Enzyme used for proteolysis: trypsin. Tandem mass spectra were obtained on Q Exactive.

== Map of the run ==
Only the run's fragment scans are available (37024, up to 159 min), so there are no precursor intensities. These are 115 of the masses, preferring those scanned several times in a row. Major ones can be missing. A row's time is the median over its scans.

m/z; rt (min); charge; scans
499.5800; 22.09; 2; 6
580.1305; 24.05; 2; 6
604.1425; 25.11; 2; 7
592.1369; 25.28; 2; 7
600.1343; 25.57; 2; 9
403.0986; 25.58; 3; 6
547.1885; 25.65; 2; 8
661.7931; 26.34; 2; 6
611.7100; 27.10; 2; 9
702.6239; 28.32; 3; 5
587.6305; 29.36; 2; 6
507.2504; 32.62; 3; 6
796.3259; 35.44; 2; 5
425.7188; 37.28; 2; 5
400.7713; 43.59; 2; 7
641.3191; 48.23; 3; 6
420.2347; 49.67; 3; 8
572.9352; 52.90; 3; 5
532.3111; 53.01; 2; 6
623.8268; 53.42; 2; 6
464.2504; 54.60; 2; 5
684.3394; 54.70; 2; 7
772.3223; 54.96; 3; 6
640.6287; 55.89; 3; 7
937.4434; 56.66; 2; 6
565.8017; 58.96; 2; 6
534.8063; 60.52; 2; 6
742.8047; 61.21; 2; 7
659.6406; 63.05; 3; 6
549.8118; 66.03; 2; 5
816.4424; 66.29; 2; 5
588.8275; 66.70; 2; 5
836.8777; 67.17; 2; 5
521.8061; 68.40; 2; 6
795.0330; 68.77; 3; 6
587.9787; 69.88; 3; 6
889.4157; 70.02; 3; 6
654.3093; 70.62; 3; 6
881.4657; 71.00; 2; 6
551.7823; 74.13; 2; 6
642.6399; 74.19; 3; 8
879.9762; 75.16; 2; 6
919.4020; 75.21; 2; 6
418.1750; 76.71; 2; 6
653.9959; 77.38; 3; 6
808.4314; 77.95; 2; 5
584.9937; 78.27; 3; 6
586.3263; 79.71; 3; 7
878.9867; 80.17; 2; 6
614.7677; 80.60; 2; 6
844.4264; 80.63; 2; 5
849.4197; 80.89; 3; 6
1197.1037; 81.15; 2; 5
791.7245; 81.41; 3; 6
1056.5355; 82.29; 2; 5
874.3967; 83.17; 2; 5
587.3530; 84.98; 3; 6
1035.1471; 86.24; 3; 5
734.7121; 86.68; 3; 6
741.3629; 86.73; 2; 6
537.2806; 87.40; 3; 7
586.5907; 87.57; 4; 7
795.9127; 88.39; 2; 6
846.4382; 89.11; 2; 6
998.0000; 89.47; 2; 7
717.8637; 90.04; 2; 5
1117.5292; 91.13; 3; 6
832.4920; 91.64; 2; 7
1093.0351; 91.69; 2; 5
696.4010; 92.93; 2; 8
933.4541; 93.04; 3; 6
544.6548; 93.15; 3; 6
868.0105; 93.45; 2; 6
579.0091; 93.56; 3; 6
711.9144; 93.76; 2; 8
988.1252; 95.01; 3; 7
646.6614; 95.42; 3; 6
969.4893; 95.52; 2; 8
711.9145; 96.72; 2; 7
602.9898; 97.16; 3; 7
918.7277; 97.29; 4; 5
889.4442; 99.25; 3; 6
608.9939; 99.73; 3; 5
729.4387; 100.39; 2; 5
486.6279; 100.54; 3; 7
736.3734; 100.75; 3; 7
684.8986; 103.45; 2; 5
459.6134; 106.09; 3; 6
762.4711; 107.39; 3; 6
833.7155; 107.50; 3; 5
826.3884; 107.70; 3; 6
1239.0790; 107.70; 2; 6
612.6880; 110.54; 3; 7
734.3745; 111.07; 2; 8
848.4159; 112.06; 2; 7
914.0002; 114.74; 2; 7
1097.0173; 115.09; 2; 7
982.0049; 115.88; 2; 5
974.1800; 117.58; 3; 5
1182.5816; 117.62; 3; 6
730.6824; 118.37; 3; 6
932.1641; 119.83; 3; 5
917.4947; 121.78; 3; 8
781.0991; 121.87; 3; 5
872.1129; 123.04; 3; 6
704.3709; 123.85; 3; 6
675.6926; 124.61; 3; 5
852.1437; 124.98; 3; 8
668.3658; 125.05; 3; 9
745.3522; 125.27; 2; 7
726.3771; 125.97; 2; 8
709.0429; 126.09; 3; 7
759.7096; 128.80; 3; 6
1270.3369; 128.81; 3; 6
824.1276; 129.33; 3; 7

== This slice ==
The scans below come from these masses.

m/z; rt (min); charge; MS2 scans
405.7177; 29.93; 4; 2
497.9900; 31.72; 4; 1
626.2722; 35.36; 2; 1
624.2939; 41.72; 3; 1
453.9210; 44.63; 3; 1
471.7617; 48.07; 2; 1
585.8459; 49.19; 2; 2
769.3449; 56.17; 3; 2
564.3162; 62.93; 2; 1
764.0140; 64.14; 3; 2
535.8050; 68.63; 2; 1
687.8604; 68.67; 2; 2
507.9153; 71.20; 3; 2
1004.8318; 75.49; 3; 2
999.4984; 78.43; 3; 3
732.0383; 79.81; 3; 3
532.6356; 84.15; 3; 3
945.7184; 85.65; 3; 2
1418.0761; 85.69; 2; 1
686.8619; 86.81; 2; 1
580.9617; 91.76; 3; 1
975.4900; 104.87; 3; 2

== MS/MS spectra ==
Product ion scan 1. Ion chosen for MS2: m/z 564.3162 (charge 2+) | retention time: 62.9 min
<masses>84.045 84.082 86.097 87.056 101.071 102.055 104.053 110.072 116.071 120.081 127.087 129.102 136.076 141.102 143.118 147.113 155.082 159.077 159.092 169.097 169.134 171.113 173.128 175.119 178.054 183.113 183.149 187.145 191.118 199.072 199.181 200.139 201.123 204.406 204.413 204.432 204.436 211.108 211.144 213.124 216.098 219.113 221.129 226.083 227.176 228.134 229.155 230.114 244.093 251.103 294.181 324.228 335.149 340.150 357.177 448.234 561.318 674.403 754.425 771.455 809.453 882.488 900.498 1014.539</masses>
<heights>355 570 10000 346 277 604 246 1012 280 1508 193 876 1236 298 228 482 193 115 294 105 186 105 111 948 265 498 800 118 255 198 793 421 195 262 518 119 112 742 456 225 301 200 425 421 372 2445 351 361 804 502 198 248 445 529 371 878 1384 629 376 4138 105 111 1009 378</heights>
Candidate: INEPILLC(+57.02)R
Match probability: 0.99
Explained peaks:
84.045 immonium E-H2O
86.097 immonium L/I
87.056 immonium N
102.055 immonium E
175.119 y1
183.149 int(PI-CO)
199.181 int(IL-CO)
200.139 a2
211.108 b2-NH3
211.144 int(PI)
216.098 int(NE-CO)
226.083 int(NE-H2O)
227.176 int(IL)
228.134 b2
244.093 int(NE)
324.228 int(PIL)
335.149 y2
340.150 b3-NH3
357.177 b3
448.234 y3
561.318 y4
674.403 y5
754.425 y6-NH3
771.455 y6
882.488 y7-H2O
900.498 y7
1014.539 y8

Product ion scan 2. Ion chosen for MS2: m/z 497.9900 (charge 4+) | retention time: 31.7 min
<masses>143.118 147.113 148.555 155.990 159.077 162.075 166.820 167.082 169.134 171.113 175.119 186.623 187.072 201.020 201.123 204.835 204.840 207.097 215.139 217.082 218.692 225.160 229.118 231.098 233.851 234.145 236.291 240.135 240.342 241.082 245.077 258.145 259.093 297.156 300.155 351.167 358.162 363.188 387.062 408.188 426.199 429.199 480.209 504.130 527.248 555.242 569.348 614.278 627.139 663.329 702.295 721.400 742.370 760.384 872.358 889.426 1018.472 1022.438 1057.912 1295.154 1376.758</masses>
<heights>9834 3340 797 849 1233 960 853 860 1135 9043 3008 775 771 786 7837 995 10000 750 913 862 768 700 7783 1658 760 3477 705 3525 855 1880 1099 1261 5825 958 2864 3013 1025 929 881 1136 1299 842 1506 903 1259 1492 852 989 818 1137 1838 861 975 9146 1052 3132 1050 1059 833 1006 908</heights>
Candidate: EKGEEEVAVEEPGKDESK
Match probability: 0.98
Explained peaks:
147.113 y1
231.098 y4-NH3++
234.145 y2
240.135 b2-H2O
258.145 b2
297.156 b3-H2O
300.155 int(EVA)
358.162 int(EEV)
363.188 y3
426.199 b4-H2O
429.199 int(EEVA)
527.248 int(PGKDE)
555.242 b5-H2O
614.278 int(PGKDES)
663.329 y6
702.295 b6
742.370 y7-H2O
760.384 y7
889.426 y8
1018.472 y9

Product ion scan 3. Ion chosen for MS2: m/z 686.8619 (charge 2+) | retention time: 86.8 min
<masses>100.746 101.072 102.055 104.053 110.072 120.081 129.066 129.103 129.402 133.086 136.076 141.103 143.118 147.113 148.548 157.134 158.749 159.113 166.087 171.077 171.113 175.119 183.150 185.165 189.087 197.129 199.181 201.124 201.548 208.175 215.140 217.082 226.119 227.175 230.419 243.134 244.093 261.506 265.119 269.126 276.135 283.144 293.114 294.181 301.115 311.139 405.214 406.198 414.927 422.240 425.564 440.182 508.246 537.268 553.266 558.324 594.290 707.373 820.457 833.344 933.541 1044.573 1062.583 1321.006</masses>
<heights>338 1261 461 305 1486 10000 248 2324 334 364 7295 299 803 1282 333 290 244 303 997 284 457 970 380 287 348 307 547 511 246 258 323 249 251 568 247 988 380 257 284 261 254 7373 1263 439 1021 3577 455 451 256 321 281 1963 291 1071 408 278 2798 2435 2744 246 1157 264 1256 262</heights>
Candidate: FYEILLGDQFK
Match probability: 0.99
Explained peaks:
101.072 immonium Q
102.055 immonium E
120.081 immonium F
129.103 y1-H2O
136.076 immonium Y
143.118 int(LG-CO)
147.113 y1
171.113 int(LG)
199.181 int(IL-CO)
215.140 int(EI-CO)
227.175 int(IL)
243.134 int(EI)
244.093 int(DQ)
265.119 int(YE-CO)
276.135 int(QF)
283.144 a2
293.114 int(YE)
294.181 y2
301.115 int(GDQ)
311.139 b2
405.214 y3-NH3
406.198 int(YEI)
422.240 y3
440.182 b3
537.268 y4
553.266 b4
594.290 y5
707.373 y6
820.457 y7
933.541 y8
1044.573 y9-H2O
1062.583 y9

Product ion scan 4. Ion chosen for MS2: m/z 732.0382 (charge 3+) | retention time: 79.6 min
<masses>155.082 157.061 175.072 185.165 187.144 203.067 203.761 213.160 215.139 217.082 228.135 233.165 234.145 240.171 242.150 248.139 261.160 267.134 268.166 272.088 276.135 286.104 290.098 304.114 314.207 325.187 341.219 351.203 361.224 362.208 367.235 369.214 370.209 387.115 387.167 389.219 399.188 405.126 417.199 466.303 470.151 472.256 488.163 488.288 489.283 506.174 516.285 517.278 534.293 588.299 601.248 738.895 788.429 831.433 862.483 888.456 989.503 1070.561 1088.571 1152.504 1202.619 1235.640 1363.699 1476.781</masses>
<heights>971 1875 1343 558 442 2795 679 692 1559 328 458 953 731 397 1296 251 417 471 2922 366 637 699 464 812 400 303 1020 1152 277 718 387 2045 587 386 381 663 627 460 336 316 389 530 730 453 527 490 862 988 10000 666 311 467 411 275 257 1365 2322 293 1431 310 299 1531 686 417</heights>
Candidate: SDSDTIVLQFVTGSRPQESK
Match probability: 0.75
Alternatives: something else (0.25)
Explained peaks:
175.072 a2
203.067 b2
234.145 y2
272.088 b3-H2O
286.104 int(SDT-H2O)
290.098 b3
304.114 int(SDT)
314.207 int(TIV)
341.219 int(VLQ)
387.115 b4-H2O
389.219 int(LQF)
405.126 b4
417.199 int(SDTI)
488.163 b5-H2O
488.288 int(VLQF)
506.174 b5
588.299 y5
601.248 b6-H2O
738.895 y13++
788.429 y14++
831.433 y7
888.456 y8
989.503 y9
1070.561 y10-H2O
1088.571 y10
1235.640 y11
1476.781 y13

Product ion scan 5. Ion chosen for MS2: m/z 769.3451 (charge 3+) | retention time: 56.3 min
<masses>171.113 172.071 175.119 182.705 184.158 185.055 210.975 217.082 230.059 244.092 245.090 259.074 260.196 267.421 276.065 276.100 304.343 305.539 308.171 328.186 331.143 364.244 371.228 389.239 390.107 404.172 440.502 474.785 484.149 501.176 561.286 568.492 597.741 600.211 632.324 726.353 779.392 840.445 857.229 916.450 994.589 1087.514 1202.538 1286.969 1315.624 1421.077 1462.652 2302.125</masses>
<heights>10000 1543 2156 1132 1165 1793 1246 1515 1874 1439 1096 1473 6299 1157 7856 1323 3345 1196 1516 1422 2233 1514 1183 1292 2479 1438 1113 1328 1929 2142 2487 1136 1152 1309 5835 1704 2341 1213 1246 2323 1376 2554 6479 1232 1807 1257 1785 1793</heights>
Candidate: AVC(+57.02)DNGVQM(+15.99)IDNGHFAGDEIK
Match probability: 0.99
Explained peaks:
171.113 b2
172.071 int(NG)
244.092 int(AGD)
260.196 y2
276.065 int(C(+57.02)D)
276.100 int(QM(+15.99))
331.143 b3
371.228 y3-H2O
389.239 y3
390.107 int(C(+57.02)DN)
561.286 y5
600.211 b6-NH3
632.324 y6
779.392 y7
916.450 y8
1087.514 y10
1202.538 y11
1315.624 y12
1462.652 y13

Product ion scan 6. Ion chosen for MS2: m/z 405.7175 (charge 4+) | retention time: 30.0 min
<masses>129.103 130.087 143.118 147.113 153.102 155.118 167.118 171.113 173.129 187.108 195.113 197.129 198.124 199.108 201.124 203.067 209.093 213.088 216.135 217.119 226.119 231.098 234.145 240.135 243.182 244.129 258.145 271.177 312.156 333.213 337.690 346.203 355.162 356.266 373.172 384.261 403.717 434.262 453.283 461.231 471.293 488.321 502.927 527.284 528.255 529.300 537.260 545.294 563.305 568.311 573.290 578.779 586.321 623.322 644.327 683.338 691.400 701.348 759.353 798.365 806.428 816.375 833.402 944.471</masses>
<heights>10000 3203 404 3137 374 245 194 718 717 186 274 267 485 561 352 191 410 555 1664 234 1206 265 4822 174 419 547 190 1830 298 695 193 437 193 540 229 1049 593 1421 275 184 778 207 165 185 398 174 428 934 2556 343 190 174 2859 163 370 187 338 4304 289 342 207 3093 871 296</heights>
Candidate: no peptide assigned

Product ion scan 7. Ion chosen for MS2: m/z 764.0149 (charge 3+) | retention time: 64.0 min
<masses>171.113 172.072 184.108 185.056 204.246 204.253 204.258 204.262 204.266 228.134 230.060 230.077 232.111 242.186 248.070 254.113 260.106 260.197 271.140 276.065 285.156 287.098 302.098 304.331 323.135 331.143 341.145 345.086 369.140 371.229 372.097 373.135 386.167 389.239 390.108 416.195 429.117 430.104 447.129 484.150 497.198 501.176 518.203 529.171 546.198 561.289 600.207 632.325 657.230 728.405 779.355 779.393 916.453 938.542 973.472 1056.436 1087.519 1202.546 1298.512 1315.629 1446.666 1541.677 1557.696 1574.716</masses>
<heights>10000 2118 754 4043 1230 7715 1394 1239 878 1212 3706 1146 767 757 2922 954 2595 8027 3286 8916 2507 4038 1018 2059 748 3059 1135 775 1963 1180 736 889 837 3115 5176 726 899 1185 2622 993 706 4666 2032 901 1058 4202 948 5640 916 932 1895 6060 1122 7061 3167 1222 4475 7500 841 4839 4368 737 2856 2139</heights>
Relative to scan 5, the neutral mass is about 15.99 Da lighter. Shared peaks include that scan's y3, y5, y6, y7, y8, y10, y11 and y12. Moved by the same mass: scan 5's y13 to 1446.666.
Candidate: AVC(+57.02)DNGVQMIDNGHFAGDEIK
Match probability: 0.99
Explained peaks:
171.113 b2
172.072 int(NG)
228.134 int(VQ)
230.077 int(DN)
232.111 int(VC(+57.02)-CO)
242.186 y2-H2O
248.070 int(C(+57.02)D-CO)
260.106 int(VC(+57.02))
260.197 y2
271.140 int(NGV)
276.065 int(C(+57.02)D)
285.156 int(GVQ)
287.098 int(DNG)
302.098 int(GDE)
331.143 b3
371.229 y3-H2O
373.135 int(AGDE)
386.167 int(DNGV)
389.239 y3
390.108 int(C(+57.02)DN)
416.195 int(GVQM)
447.129 int(C(+57.02)DNG)
561.289 y5
600.207 b6-NH3
632.325 y6
779.355 y14-NH3++
779.393 y7
916.453 y8
973.472 y9
1087.519 y10
1202.546 y11
1315.629 y12
1446.666 y13
1557.696 y14-NH3
1574.716 y14

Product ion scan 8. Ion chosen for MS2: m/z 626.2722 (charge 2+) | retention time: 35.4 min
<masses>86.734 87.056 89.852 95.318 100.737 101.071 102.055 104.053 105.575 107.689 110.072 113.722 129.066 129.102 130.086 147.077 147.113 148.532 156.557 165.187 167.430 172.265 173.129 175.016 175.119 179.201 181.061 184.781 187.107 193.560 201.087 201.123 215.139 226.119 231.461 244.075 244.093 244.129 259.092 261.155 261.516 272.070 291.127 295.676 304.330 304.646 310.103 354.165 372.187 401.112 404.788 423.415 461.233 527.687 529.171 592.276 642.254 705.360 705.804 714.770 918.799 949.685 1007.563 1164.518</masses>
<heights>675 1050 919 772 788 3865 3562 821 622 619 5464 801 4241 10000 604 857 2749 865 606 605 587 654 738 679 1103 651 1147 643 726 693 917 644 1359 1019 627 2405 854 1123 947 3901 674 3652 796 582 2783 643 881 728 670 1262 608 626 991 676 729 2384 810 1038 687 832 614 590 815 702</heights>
Candidate: QC(+57.02)EELMAENK
Match probability: 0.99
Explained peaks:
87.056 immonium N
101.071 a1
102.055 immonium E
104.053 immonium M
129.102 y1-H2O
130.086 y1-NH3
147.113 y1
244.129 y2-NH3
261.155 y2
272.070 b2-NH3
372.187 y3-H2O
401.112 b3-NH3
461.233 y4
529.171 b4-H2O
592.276 y5
642.254 b5-H2O
705.360 y6

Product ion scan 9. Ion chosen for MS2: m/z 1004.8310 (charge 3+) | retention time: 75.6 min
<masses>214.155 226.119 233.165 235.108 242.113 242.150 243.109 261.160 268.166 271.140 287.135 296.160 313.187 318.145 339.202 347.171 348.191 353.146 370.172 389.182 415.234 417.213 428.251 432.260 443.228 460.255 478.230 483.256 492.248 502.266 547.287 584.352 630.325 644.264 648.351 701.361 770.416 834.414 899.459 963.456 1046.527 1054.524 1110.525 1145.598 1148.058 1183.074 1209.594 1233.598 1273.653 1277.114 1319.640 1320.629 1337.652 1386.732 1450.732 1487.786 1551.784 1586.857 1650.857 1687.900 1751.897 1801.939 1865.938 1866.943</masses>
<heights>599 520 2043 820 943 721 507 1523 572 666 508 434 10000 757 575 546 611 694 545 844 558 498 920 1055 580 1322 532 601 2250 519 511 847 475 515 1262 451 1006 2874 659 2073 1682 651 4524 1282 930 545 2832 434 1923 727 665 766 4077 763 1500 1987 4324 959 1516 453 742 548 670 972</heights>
Candidate: AQIFSTAADNQNTVTIQVFEGERPM(+15.99)TK
Match probability: 0.99
Explained peaks:
214.155 int(QI-CO)
233.165 int(IF-CO)
235.108 int(FS)
242.150 int(QI)
243.109 int(NQ)
261.160 int(IF)
296.160 b3-NH3
313.187 b3
348.191 int(IFS)
428.251 y4-CH4SO
432.260 a4
443.228 b4-NH3
460.255 b4
492.248 y4
547.287 b5
584.352 y5-CH4SO
630.325 b6-H2O
648.351 y5
701.361 b7-H2O
770.416 y7-CH4SO
834.414 y7
899.459 y8-CH4SO
963.456 y8
1046.527 y9-CH4SO
1054.524 y18++
1110.525 y9
1145.598 y10-CH4SO
1183.074 y21++
1209.594 y10
1233.598 y22++
1273.653 y11-CH4SO
1277.114 y23++
1319.640 y11-H2O
1320.629 y11-NH3
1337.652 y11
1386.732 y12-CH4SO
1450.732 y12
1487.786 y13-CH4SO
1551.784 y13
1586.857 y14-CH4SO
1650.857 y14
1687.900 y15-CH4SO
1751.897 y15
1801.939 y16-CH4SO
1865.938 y16
1866.943 y16 isotope

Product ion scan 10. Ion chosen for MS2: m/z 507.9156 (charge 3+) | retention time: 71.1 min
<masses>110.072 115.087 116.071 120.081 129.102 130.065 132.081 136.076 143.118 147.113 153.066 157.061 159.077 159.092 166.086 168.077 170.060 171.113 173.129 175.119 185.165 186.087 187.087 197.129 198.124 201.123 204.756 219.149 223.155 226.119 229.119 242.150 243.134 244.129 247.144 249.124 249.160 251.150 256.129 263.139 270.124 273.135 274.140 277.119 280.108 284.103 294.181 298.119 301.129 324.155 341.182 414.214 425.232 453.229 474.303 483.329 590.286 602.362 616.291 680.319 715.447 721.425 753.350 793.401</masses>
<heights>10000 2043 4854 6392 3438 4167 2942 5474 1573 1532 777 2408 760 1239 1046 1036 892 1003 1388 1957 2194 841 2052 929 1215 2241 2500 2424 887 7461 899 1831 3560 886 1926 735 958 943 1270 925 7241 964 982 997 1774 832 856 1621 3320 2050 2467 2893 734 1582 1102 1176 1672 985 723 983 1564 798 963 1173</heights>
Candidate: EWLYHIMAHPQP
Match probability: 0.90
Explained peaks:
110.072 immonium H
116.071 y1
136.076 immonium Y
159.092 immonium W
226.119 y2-H2O
244.129 y2
298.119 b2-H2O
324.155 y3-NH3
341.182 y3
414.214 int(LYH)
453.229 int(HIMA)
680.319 y6
793.401 y7

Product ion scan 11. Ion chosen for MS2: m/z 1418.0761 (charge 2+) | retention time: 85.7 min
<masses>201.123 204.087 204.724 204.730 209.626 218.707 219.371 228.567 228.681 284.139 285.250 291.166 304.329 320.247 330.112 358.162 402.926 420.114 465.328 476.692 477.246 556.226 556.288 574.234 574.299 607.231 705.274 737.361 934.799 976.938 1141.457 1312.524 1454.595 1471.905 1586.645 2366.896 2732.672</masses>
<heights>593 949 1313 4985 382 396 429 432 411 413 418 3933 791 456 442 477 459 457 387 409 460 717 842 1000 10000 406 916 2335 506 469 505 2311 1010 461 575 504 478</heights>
Candidate: DLEDTMLC(+57.02)SNAMAAGNC(+57.02)DEYPWSGK
Match probability: 0.90
Explained peaks:
201.123 a2
284.139 int(PW)
291.166 y3
358.162 b3
477.246 y4
556.226 b5-H2O
556.288 y5-H2O
574.234 b5
574.299 y5
705.274 b6
737.361 y6
1141.457 y9
1312.524 y11
1454.595 y13

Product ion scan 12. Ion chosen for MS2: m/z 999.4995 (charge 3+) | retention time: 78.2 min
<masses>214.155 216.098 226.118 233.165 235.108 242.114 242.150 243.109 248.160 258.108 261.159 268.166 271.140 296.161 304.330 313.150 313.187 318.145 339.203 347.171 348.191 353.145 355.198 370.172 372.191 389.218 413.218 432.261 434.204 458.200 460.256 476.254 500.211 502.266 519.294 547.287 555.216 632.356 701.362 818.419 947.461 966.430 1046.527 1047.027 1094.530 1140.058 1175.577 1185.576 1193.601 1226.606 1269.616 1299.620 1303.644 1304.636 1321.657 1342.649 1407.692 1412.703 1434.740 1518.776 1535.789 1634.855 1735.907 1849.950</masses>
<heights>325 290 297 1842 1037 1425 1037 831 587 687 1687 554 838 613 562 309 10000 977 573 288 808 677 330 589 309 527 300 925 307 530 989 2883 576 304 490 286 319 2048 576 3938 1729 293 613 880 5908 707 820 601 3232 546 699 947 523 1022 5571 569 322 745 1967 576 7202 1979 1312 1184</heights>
Compared with scan 9, the neutral mass is about 15.99 Da lighter. Shared peaks include scan 9's b3, b4 and b5. Moved by the same mass: that scan's y4 to 476.254, y5 to 632.356, y7 to 818.419, y8 to 947.461, y9 to 1094.530.
Candidate: AQIFSTAADNQNTVTIQVFEGERPMTK
Match probability: 0.99
Explained peaks:
214.155 int(QI-CO)
216.098 int(NT)
233.165 int(IF-CO)
235.108 int(FS)
242.150 int(QI)
243.109 int(NQ)
248.160 y2
258.108 int(AAD)
261.159 int(IF)
296.161 b3-NH3
313.187 b3
348.191 int(IFS)
389.218 int(QIF)
432.261 a4
458.200 int(NQNT)
460.256 b4
476.254 y4
519.294 a5
547.287 b5
632.356 y5
701.362 b7-H2O
818.419 y7
947.461 y8
1046.527 y18++
1047.027 y18++ isotope
1094.530 y9
1175.577 y10-H2O
1193.601 y10
1303.644 y11-H2O
1304.636 y11-NH3
1321.657 y11
1342.649 y24++
1434.740 y12
1518.776 y13-NH3
1535.789 y13
1634.855 y14
1735.907 y15
1849.950 y16

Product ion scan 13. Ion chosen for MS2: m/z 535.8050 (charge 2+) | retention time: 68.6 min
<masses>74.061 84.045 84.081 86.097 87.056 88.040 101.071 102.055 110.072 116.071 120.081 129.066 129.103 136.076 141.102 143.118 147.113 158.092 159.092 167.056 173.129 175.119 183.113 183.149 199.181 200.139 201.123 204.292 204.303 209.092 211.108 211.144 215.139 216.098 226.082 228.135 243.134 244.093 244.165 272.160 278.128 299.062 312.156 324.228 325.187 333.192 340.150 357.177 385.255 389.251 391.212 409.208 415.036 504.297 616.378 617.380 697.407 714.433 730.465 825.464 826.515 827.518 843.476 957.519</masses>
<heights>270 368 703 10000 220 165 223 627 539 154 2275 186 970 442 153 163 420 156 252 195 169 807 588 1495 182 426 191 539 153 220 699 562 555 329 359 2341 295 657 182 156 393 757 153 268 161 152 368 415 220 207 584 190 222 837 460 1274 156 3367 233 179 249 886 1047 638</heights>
Against scan 1, the neutral mass is about 57.02 Da lighter. Recurring here: scan 1's b2, b3 and y1. Moved by the same mass: scan 1's y2 to 278.128, y3 to 391.212, y4 to 504.297, y5 to 617.380, y6 to 714.433.
Candidate: INEPILLCR
Match probability: 0.99
Explained peaks:
84.045 immonium E-H2O
86.097 immonium L/I
87.056 immonium N
102.055 immonium E
158.092 y1-NH3
175.119 y1
183.149 int(PI-CO)
200.139 a2
211.108 b2-NH3
211.144 int(PI)
216.098 int(NE-CO)
226.082 int(NE-H2O)
228.135 b2
244.093 int(NE)
278.128 y2
324.228 int(PIL)
340.150 b3-NH3
357.177 b3
391.212 y3
504.297 y4
617.380 y5
697.407 y6-NH3
714.433 y6
825.464 y7-H2O
843.476 y7
957.519 y8

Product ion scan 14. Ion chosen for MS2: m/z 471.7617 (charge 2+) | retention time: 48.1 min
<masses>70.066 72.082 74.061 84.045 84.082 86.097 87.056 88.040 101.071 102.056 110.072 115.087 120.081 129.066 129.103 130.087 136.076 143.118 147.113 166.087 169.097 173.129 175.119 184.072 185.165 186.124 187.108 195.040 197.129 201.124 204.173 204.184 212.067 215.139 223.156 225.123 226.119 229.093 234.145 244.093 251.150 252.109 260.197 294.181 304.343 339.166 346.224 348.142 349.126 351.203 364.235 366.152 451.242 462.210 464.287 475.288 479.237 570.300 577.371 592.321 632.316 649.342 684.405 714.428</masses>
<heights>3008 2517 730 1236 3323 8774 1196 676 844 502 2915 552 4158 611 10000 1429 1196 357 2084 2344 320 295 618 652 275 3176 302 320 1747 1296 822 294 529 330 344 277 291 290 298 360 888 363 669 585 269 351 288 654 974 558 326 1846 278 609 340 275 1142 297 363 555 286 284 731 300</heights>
Candidate: NNHLLGKF
Match probability: 0.99
Explained peaks:
84.082 immonium K-NH3
86.097 immonium L/I
87.056 a1
110.072 immonium H
120.081 immonium F
166.087 y1
212.067 b2-NH3
229.093 b2
294.181 y2
348.142 b3-H2O
349.126 b3-NH3
351.203 y3
364.235 int(HLL)
366.152 b3
451.242 a4
462.210 b4-NH3
464.287 y4
479.237 b4
577.371 y5
592.321 b5
632.316 b6-NH3
649.342 b6
714.428 y6

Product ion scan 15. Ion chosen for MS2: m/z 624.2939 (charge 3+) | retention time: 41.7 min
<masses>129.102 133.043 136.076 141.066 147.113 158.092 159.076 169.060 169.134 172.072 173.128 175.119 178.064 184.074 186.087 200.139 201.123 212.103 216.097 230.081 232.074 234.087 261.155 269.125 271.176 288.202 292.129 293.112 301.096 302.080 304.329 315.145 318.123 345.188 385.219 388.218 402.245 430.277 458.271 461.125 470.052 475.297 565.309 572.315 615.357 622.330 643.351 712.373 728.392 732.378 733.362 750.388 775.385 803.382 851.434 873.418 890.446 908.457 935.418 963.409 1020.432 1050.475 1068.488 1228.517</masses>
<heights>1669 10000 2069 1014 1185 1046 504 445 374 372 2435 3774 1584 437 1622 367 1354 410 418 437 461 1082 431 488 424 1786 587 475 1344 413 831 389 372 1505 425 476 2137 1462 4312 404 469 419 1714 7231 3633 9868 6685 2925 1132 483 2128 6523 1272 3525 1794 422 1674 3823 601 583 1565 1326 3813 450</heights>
Candidate: RSTINAC(+57.02)C(+57.02)GTQGYNIR
Match probability: 0.99
Explained peaks:
133.043 immonium C(cam)
136.076 immonium Y
141.066 int(GT-H2O)
158.092 y1-NH3
159.076 int(GT)
175.119 y1
186.087 int(NA)
232.074 int(AC(+57.02))
271.176 y2-NH3
288.202 y2
345.188 b3
385.219 y3-NH3
402.245 y3
430.277 a4
458.271 b4
565.309 y4
572.315 b5
615.357 a6
622.330 y5
643.351 b6
733.362 y6-NH3
750.388 y6
775.385 a7
803.382 b7
851.434 y7
890.446 y8-H2O
908.457 y8
935.418 a8
963.409 b8
1020.432 b9
1050.475 y9-H2O
1068.488 y9
1228.517 y10

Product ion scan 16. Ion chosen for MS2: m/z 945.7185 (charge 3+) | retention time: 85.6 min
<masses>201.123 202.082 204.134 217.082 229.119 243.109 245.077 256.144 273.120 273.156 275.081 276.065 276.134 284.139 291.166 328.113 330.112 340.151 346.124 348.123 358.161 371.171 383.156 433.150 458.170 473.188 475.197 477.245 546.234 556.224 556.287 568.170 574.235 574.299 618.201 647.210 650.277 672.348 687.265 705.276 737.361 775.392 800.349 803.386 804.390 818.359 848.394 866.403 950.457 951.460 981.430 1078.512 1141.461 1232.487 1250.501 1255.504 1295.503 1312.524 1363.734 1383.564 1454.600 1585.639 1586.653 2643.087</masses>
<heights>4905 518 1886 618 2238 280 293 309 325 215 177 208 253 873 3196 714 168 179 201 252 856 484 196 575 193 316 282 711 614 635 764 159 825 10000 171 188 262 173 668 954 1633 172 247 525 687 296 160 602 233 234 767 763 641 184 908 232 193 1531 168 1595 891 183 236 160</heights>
Same neutral mass as scan 11, at another charge and at about the same time. The peaks in common include that scan's b6, y3, y4, y5, y6, y9, y11 and y13.
Candidate: DLEDTMLC(+57.02)SNAMAAGNC(+57.02)DEYPWSGK
Match probability: 0.99
Explained peaks:
201.123 a2
202.082 int(SN)
204.134 y2
217.082 int(DT)
229.119 b2
243.109 int(AGN)
245.077 int(ED)
256.144 int(PW-CO)
273.120 int(SNA)
273.156 y3-H2O
275.081 int(NC(+57.02))
276.065 int(C(+57.02)D)
284.139 int(PW)
291.166 y3
328.113 int(EDT-H2O)
330.112 int(DTM-H2O)
340.151 b3-H2O
346.124 int(EDT)
348.123 int(DTM)
358.161 b3
371.171 int(PWS)
433.150 int(C(+57.02)SNA)
473.188 b4
475.197 int(LC(+57.02)SN)
477.245 y4
556.224 b5-H2O
556.287 y5-H2O
568.170 int(C(+57.02)DEY)
574.235 b5
574.299 y5
687.265 b6-H2O
705.276 b6
737.361 y6
800.349 b7-H2O
818.359 b7
848.394 y7-H2O
866.403 y7
981.430 y8
1141.461 y9
1232.487 b11-H2O
1250.501 b11
1255.504 y10
1295.503 y11-NH3
1312.524 y11
1383.564 y12
1454.600 y13
1585.639 y14
1586.653 y14 isotope

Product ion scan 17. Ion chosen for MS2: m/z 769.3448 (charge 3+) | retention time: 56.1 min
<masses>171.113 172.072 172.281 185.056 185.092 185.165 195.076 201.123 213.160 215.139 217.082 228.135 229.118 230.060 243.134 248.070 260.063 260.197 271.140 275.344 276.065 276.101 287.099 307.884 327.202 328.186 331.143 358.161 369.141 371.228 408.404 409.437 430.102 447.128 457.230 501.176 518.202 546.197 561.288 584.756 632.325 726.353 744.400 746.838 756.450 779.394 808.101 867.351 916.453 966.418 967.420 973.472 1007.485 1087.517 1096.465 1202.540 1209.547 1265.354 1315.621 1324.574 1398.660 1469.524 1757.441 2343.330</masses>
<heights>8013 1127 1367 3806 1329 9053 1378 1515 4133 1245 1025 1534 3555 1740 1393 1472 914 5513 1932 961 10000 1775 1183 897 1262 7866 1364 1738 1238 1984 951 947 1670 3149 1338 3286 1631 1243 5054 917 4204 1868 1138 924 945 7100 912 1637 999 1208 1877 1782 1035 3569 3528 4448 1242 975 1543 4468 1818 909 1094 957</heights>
Same precursor as scan 5 and at about the same time. Shared peaks include that scan's y2, y5, y6, y7, y8, y10, y11 and y12.
Candidate: AVC(+57.02)DNGVQM(+15.99)IDNGHFAGDEIK
Match probability: 0.99
Explained peaks:
171.113 b2
260.197 y2
271.140 int(NGV)
287.099 int(DNG)
331.143 b3
358.161 int(DEI)
371.228 y3-H2O
447.128 int(C(+57.02)DNG)
561.288 y5
632.325 y6
779.394 y7
916.453 y8
973.472 y9
1087.517 y10
1202.540 y11
1315.621 y12
1398.660 y13-CH4SO

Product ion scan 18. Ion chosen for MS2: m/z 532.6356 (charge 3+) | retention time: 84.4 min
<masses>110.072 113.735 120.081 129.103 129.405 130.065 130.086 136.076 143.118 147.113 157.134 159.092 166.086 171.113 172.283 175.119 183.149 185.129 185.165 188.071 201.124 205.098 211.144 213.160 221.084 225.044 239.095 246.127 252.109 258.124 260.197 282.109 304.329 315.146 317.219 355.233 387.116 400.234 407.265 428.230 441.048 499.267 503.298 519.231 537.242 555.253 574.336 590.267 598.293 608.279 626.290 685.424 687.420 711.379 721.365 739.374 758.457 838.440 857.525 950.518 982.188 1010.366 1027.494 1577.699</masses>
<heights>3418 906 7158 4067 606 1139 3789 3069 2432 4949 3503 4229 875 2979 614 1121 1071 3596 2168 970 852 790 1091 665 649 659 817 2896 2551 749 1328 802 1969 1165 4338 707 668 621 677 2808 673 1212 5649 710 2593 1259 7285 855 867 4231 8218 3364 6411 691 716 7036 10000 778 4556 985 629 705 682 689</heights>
Candidate: HNTTTALVALAWGIK
Match probability: 0.99
Explained peaks:
110.072 immonium H
129.103 y1-H2O
130.086 y1-NH3
143.118 int(VA-CO)
147.113 y1
157.134 int(AL-CO)
159.092 immonium W
171.113 int(VA)
185.129 int(AL)
185.165 int(LV-CO)
213.160 int(LV)
252.109 b2
258.124 int(AW)
260.197 y2
315.146 int(AWG)
317.219 y3
355.233 int(ALVA)
428.230 int(LAWG)
503.298 y4
537.242 b5-H2O
555.253 b5
574.336 y5
598.293 a6
608.279 b6-H2O
626.290 b6
687.420 y6
711.379 a7
721.365 b7-H2O
739.374 b7
758.457 y7
838.440 b8
857.525 y8

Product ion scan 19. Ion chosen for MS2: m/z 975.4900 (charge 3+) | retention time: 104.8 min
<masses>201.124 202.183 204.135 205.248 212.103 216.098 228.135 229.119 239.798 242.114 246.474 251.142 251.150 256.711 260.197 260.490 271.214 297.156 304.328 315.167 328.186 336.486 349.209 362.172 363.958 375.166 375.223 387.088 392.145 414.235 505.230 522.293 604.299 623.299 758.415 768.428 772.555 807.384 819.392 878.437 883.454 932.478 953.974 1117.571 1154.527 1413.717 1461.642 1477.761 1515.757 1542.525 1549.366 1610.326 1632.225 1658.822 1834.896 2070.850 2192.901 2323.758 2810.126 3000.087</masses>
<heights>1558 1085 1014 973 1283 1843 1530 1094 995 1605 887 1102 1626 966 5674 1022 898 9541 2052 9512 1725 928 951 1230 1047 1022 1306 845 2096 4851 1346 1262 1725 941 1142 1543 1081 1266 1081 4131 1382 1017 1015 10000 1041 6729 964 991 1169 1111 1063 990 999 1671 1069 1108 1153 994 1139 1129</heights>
Candidate: VSQVFEDLVTFGSTPAQPHDFVFDLK at M+1
Match probability: 0.90
Explained peaks:
201.124 int(VT)
216.098 int(SQ)
228.135 int(QV)
229.119 int(DL)
260.197 y2
297.156 b3-H2O
315.167 b3
328.186 int(DLV)
362.172 int(DFV)
375.223 y3
392.145 int(FED)
414.235 b4
505.230 int(FEDL)
522.293 y4
768.428 y6
883.454 y7
953.974 y17++
1117.571 y9
1413.717 y12
1658.822 y15

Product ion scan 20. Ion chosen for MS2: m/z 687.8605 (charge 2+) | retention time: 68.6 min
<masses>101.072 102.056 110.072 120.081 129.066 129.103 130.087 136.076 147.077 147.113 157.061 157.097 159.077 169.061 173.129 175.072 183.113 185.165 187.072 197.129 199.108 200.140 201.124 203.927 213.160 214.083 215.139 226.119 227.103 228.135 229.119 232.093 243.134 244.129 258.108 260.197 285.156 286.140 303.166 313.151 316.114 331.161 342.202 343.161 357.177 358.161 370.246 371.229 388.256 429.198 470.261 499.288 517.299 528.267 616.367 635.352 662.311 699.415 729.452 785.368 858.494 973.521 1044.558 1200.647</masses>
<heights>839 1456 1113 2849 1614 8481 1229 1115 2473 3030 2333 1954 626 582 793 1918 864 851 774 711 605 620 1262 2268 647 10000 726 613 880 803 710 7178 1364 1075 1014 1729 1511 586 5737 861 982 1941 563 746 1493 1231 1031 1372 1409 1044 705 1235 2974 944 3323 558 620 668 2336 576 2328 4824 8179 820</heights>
Candidate: SSGVADELVEQIK
Match probability: 0.99
Explained peaks:
101.072 immonium Q
102.056 immonium E
129.103 y1-H2O
130.087 y1-NH3
147.077 a2
147.113 y1
157.061 b2-H2O
157.097 int(GV)
159.077 int(AD-CO)
175.072 b2
185.165 int(LV-CO)
187.072 int(AD)
201.124 int(VE-CO)
213.160 int(LV)
214.083 b3-H2O
215.139 int(EL-CO)
226.119 int(SGV-H2O)
228.135 int(GVA)
229.119 int(VE)
232.093 b3
243.134 int(EL)
244.129 int(SGV)
258.108 int(EQ)
260.197 y2
286.140 int(VAD)
303.166 a4
313.151 b4-H2O
316.114 int(ADE)
331.161 b4
342.202 int(ELV)
343.161 int(GVAD)
357.177 int(VEQ)
358.161 int(DEL)
370.246 y3-H2O
371.229 y3-NH3
388.256 y3
429.198 int(ADEL)
470.261 int(LVEQ)
499.288 y4-H2O
517.299 y4
616.367 y5
729.452 y6
858.494 y7
973.521 y8
1044.558 y9
1200.647 y11

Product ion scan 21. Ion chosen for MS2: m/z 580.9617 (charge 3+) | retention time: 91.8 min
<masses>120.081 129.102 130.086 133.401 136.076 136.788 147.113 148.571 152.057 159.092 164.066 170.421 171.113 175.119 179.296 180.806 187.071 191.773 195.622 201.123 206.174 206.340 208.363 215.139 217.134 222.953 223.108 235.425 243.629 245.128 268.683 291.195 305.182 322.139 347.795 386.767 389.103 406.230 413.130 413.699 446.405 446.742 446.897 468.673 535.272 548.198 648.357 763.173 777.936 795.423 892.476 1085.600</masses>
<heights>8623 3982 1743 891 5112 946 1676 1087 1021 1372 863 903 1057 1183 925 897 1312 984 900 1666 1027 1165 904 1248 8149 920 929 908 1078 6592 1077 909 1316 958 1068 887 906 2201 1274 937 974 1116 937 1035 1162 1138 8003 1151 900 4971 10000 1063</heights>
Candidate: EYADSLGIPFLETSAK
Match probability: 0.90
Explained peaks:
120.081 immonium F
129.102 y1-H2O
130.086 y1-NH3
136.076 immonium Y
147.113 y1
171.113 int(LG)
187.071 int(AD)
201.123 y2-NH3
217.134 int(PF-CO)
245.128 int(PF)
305.182 y3
406.230 y4
446.742 y8++
535.272 y5
548.198 b5-H2O
648.357 y6
795.423 y7
892.476 y8

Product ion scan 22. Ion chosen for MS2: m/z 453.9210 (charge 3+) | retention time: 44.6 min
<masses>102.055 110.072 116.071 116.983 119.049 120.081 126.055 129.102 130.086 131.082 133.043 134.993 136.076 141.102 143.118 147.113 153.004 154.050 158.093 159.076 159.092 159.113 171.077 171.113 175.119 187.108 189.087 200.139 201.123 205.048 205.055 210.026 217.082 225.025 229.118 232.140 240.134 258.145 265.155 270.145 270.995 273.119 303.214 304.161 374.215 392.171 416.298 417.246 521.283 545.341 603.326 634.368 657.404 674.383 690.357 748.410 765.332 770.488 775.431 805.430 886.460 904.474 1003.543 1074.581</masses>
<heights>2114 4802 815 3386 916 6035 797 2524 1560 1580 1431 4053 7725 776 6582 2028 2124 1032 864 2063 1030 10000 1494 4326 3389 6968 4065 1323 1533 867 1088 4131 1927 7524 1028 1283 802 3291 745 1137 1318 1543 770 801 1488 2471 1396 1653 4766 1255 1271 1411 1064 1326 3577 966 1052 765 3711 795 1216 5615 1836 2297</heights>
Candidate: VSVAVETEEIRK
Match probability: 0.99
Explained peaks:
102.055 immonium E
129.102 y1-H2O
130.086 y1-NH3
147.113 y1
159.113 a2
187.108 b2
200.139 y3-NH3++
240.134 int(SVA-H2O)
258.145 int(SVA)
303.214 y2
416.298 y3
545.341 y4
674.383 y5
775.431 y6
886.460 y7-H2O
904.474 y7
1003.543 y8
1074.581 y9

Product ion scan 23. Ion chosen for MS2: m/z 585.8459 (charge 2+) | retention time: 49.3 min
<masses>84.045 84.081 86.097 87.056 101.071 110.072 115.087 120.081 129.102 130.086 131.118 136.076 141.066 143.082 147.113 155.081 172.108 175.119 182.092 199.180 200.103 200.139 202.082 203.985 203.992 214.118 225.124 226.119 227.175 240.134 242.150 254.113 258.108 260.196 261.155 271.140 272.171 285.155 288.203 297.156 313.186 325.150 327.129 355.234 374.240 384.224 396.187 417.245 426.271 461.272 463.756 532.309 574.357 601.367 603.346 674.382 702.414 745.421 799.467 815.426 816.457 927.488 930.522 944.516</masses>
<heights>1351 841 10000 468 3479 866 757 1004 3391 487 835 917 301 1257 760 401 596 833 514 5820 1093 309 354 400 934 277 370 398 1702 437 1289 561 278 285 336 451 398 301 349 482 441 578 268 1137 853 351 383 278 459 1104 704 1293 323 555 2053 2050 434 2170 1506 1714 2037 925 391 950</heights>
Candidate: LIQAAAAASNLK
Match probability: 0.99
Explained peaks:
84.045 immonium Q-NH3
84.081 immonium K-NH3
86.097 immonium L/I
87.056 immonium N
101.071 immonium Q
115.087 int(AA-CO)
129.102 y1-H2O
130.086 y1-NH3
143.082 int(AA)
147.113 y1
172.108 int(QA-CO)
199.180 a2
200.103 int(QA)
202.082 int(SN)
214.118 int(AAA)
227.175 b2
242.150 int(IQ)
260.196 y2
271.140 int(QAA)
285.155 int(AAAA)
313.186 int(IQA)
355.234 b3
374.240 y3
384.224 int(IQAA)
426.271 b4
461.272 y4
463.756 y10-H2O++
532.309 y5
603.346 y6
674.382 y7
745.421 y8
816.457 y9
927.488 y10-NH3
944.516 y10

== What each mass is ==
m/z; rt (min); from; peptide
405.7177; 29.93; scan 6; unassigned
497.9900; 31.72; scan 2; EKGEEEVAVEEPGKDESK
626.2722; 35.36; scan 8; QC(+57.02)EELMAENK
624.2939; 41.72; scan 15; RSTINAC(+57.02)C(+57.02)GTQGYNIR
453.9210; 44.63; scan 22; VSVAVETEEIRK
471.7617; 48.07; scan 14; NNHLLGKF
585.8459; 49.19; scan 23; LIQAAAAASNLK
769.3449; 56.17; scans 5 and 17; AVC(+57.02)DNGVQM(+15.99)IDNGHFAGDEIK
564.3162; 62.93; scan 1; INEPILLC(+57.02)R
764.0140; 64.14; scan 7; AVC(+57.02)DNGVQMIDNGHFAGDEIK
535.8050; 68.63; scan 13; INEPILLCR
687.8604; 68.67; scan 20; SSGVADELVEQIK
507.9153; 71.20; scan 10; EWLYHIMAHPQP
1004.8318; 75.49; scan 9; AQIFSTAADNQNTVTIQVFEGERPM(+15.99)TK
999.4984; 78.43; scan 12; AQIFSTAADNQNTVTIQVFEGERPMTK
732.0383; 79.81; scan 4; SDSDTIVLQFVTGSRPQESK (uncertain)
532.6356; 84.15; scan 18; HNTTTALVALAWGIK
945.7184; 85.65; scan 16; DLEDTMLC(+57.02)SNAMAAGNC(+57.02)DEYPWSGK
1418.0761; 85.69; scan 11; DLEDTMLC(+57.02)SNAMAAGNC(+57.02)DEYPWSGK
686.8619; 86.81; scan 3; FYEILLGDQFK
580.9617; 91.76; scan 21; EYADSLGIPFLETSAK
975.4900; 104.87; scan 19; VSQVFEDLVTFGSTPAQPHDFVFDLK at M+1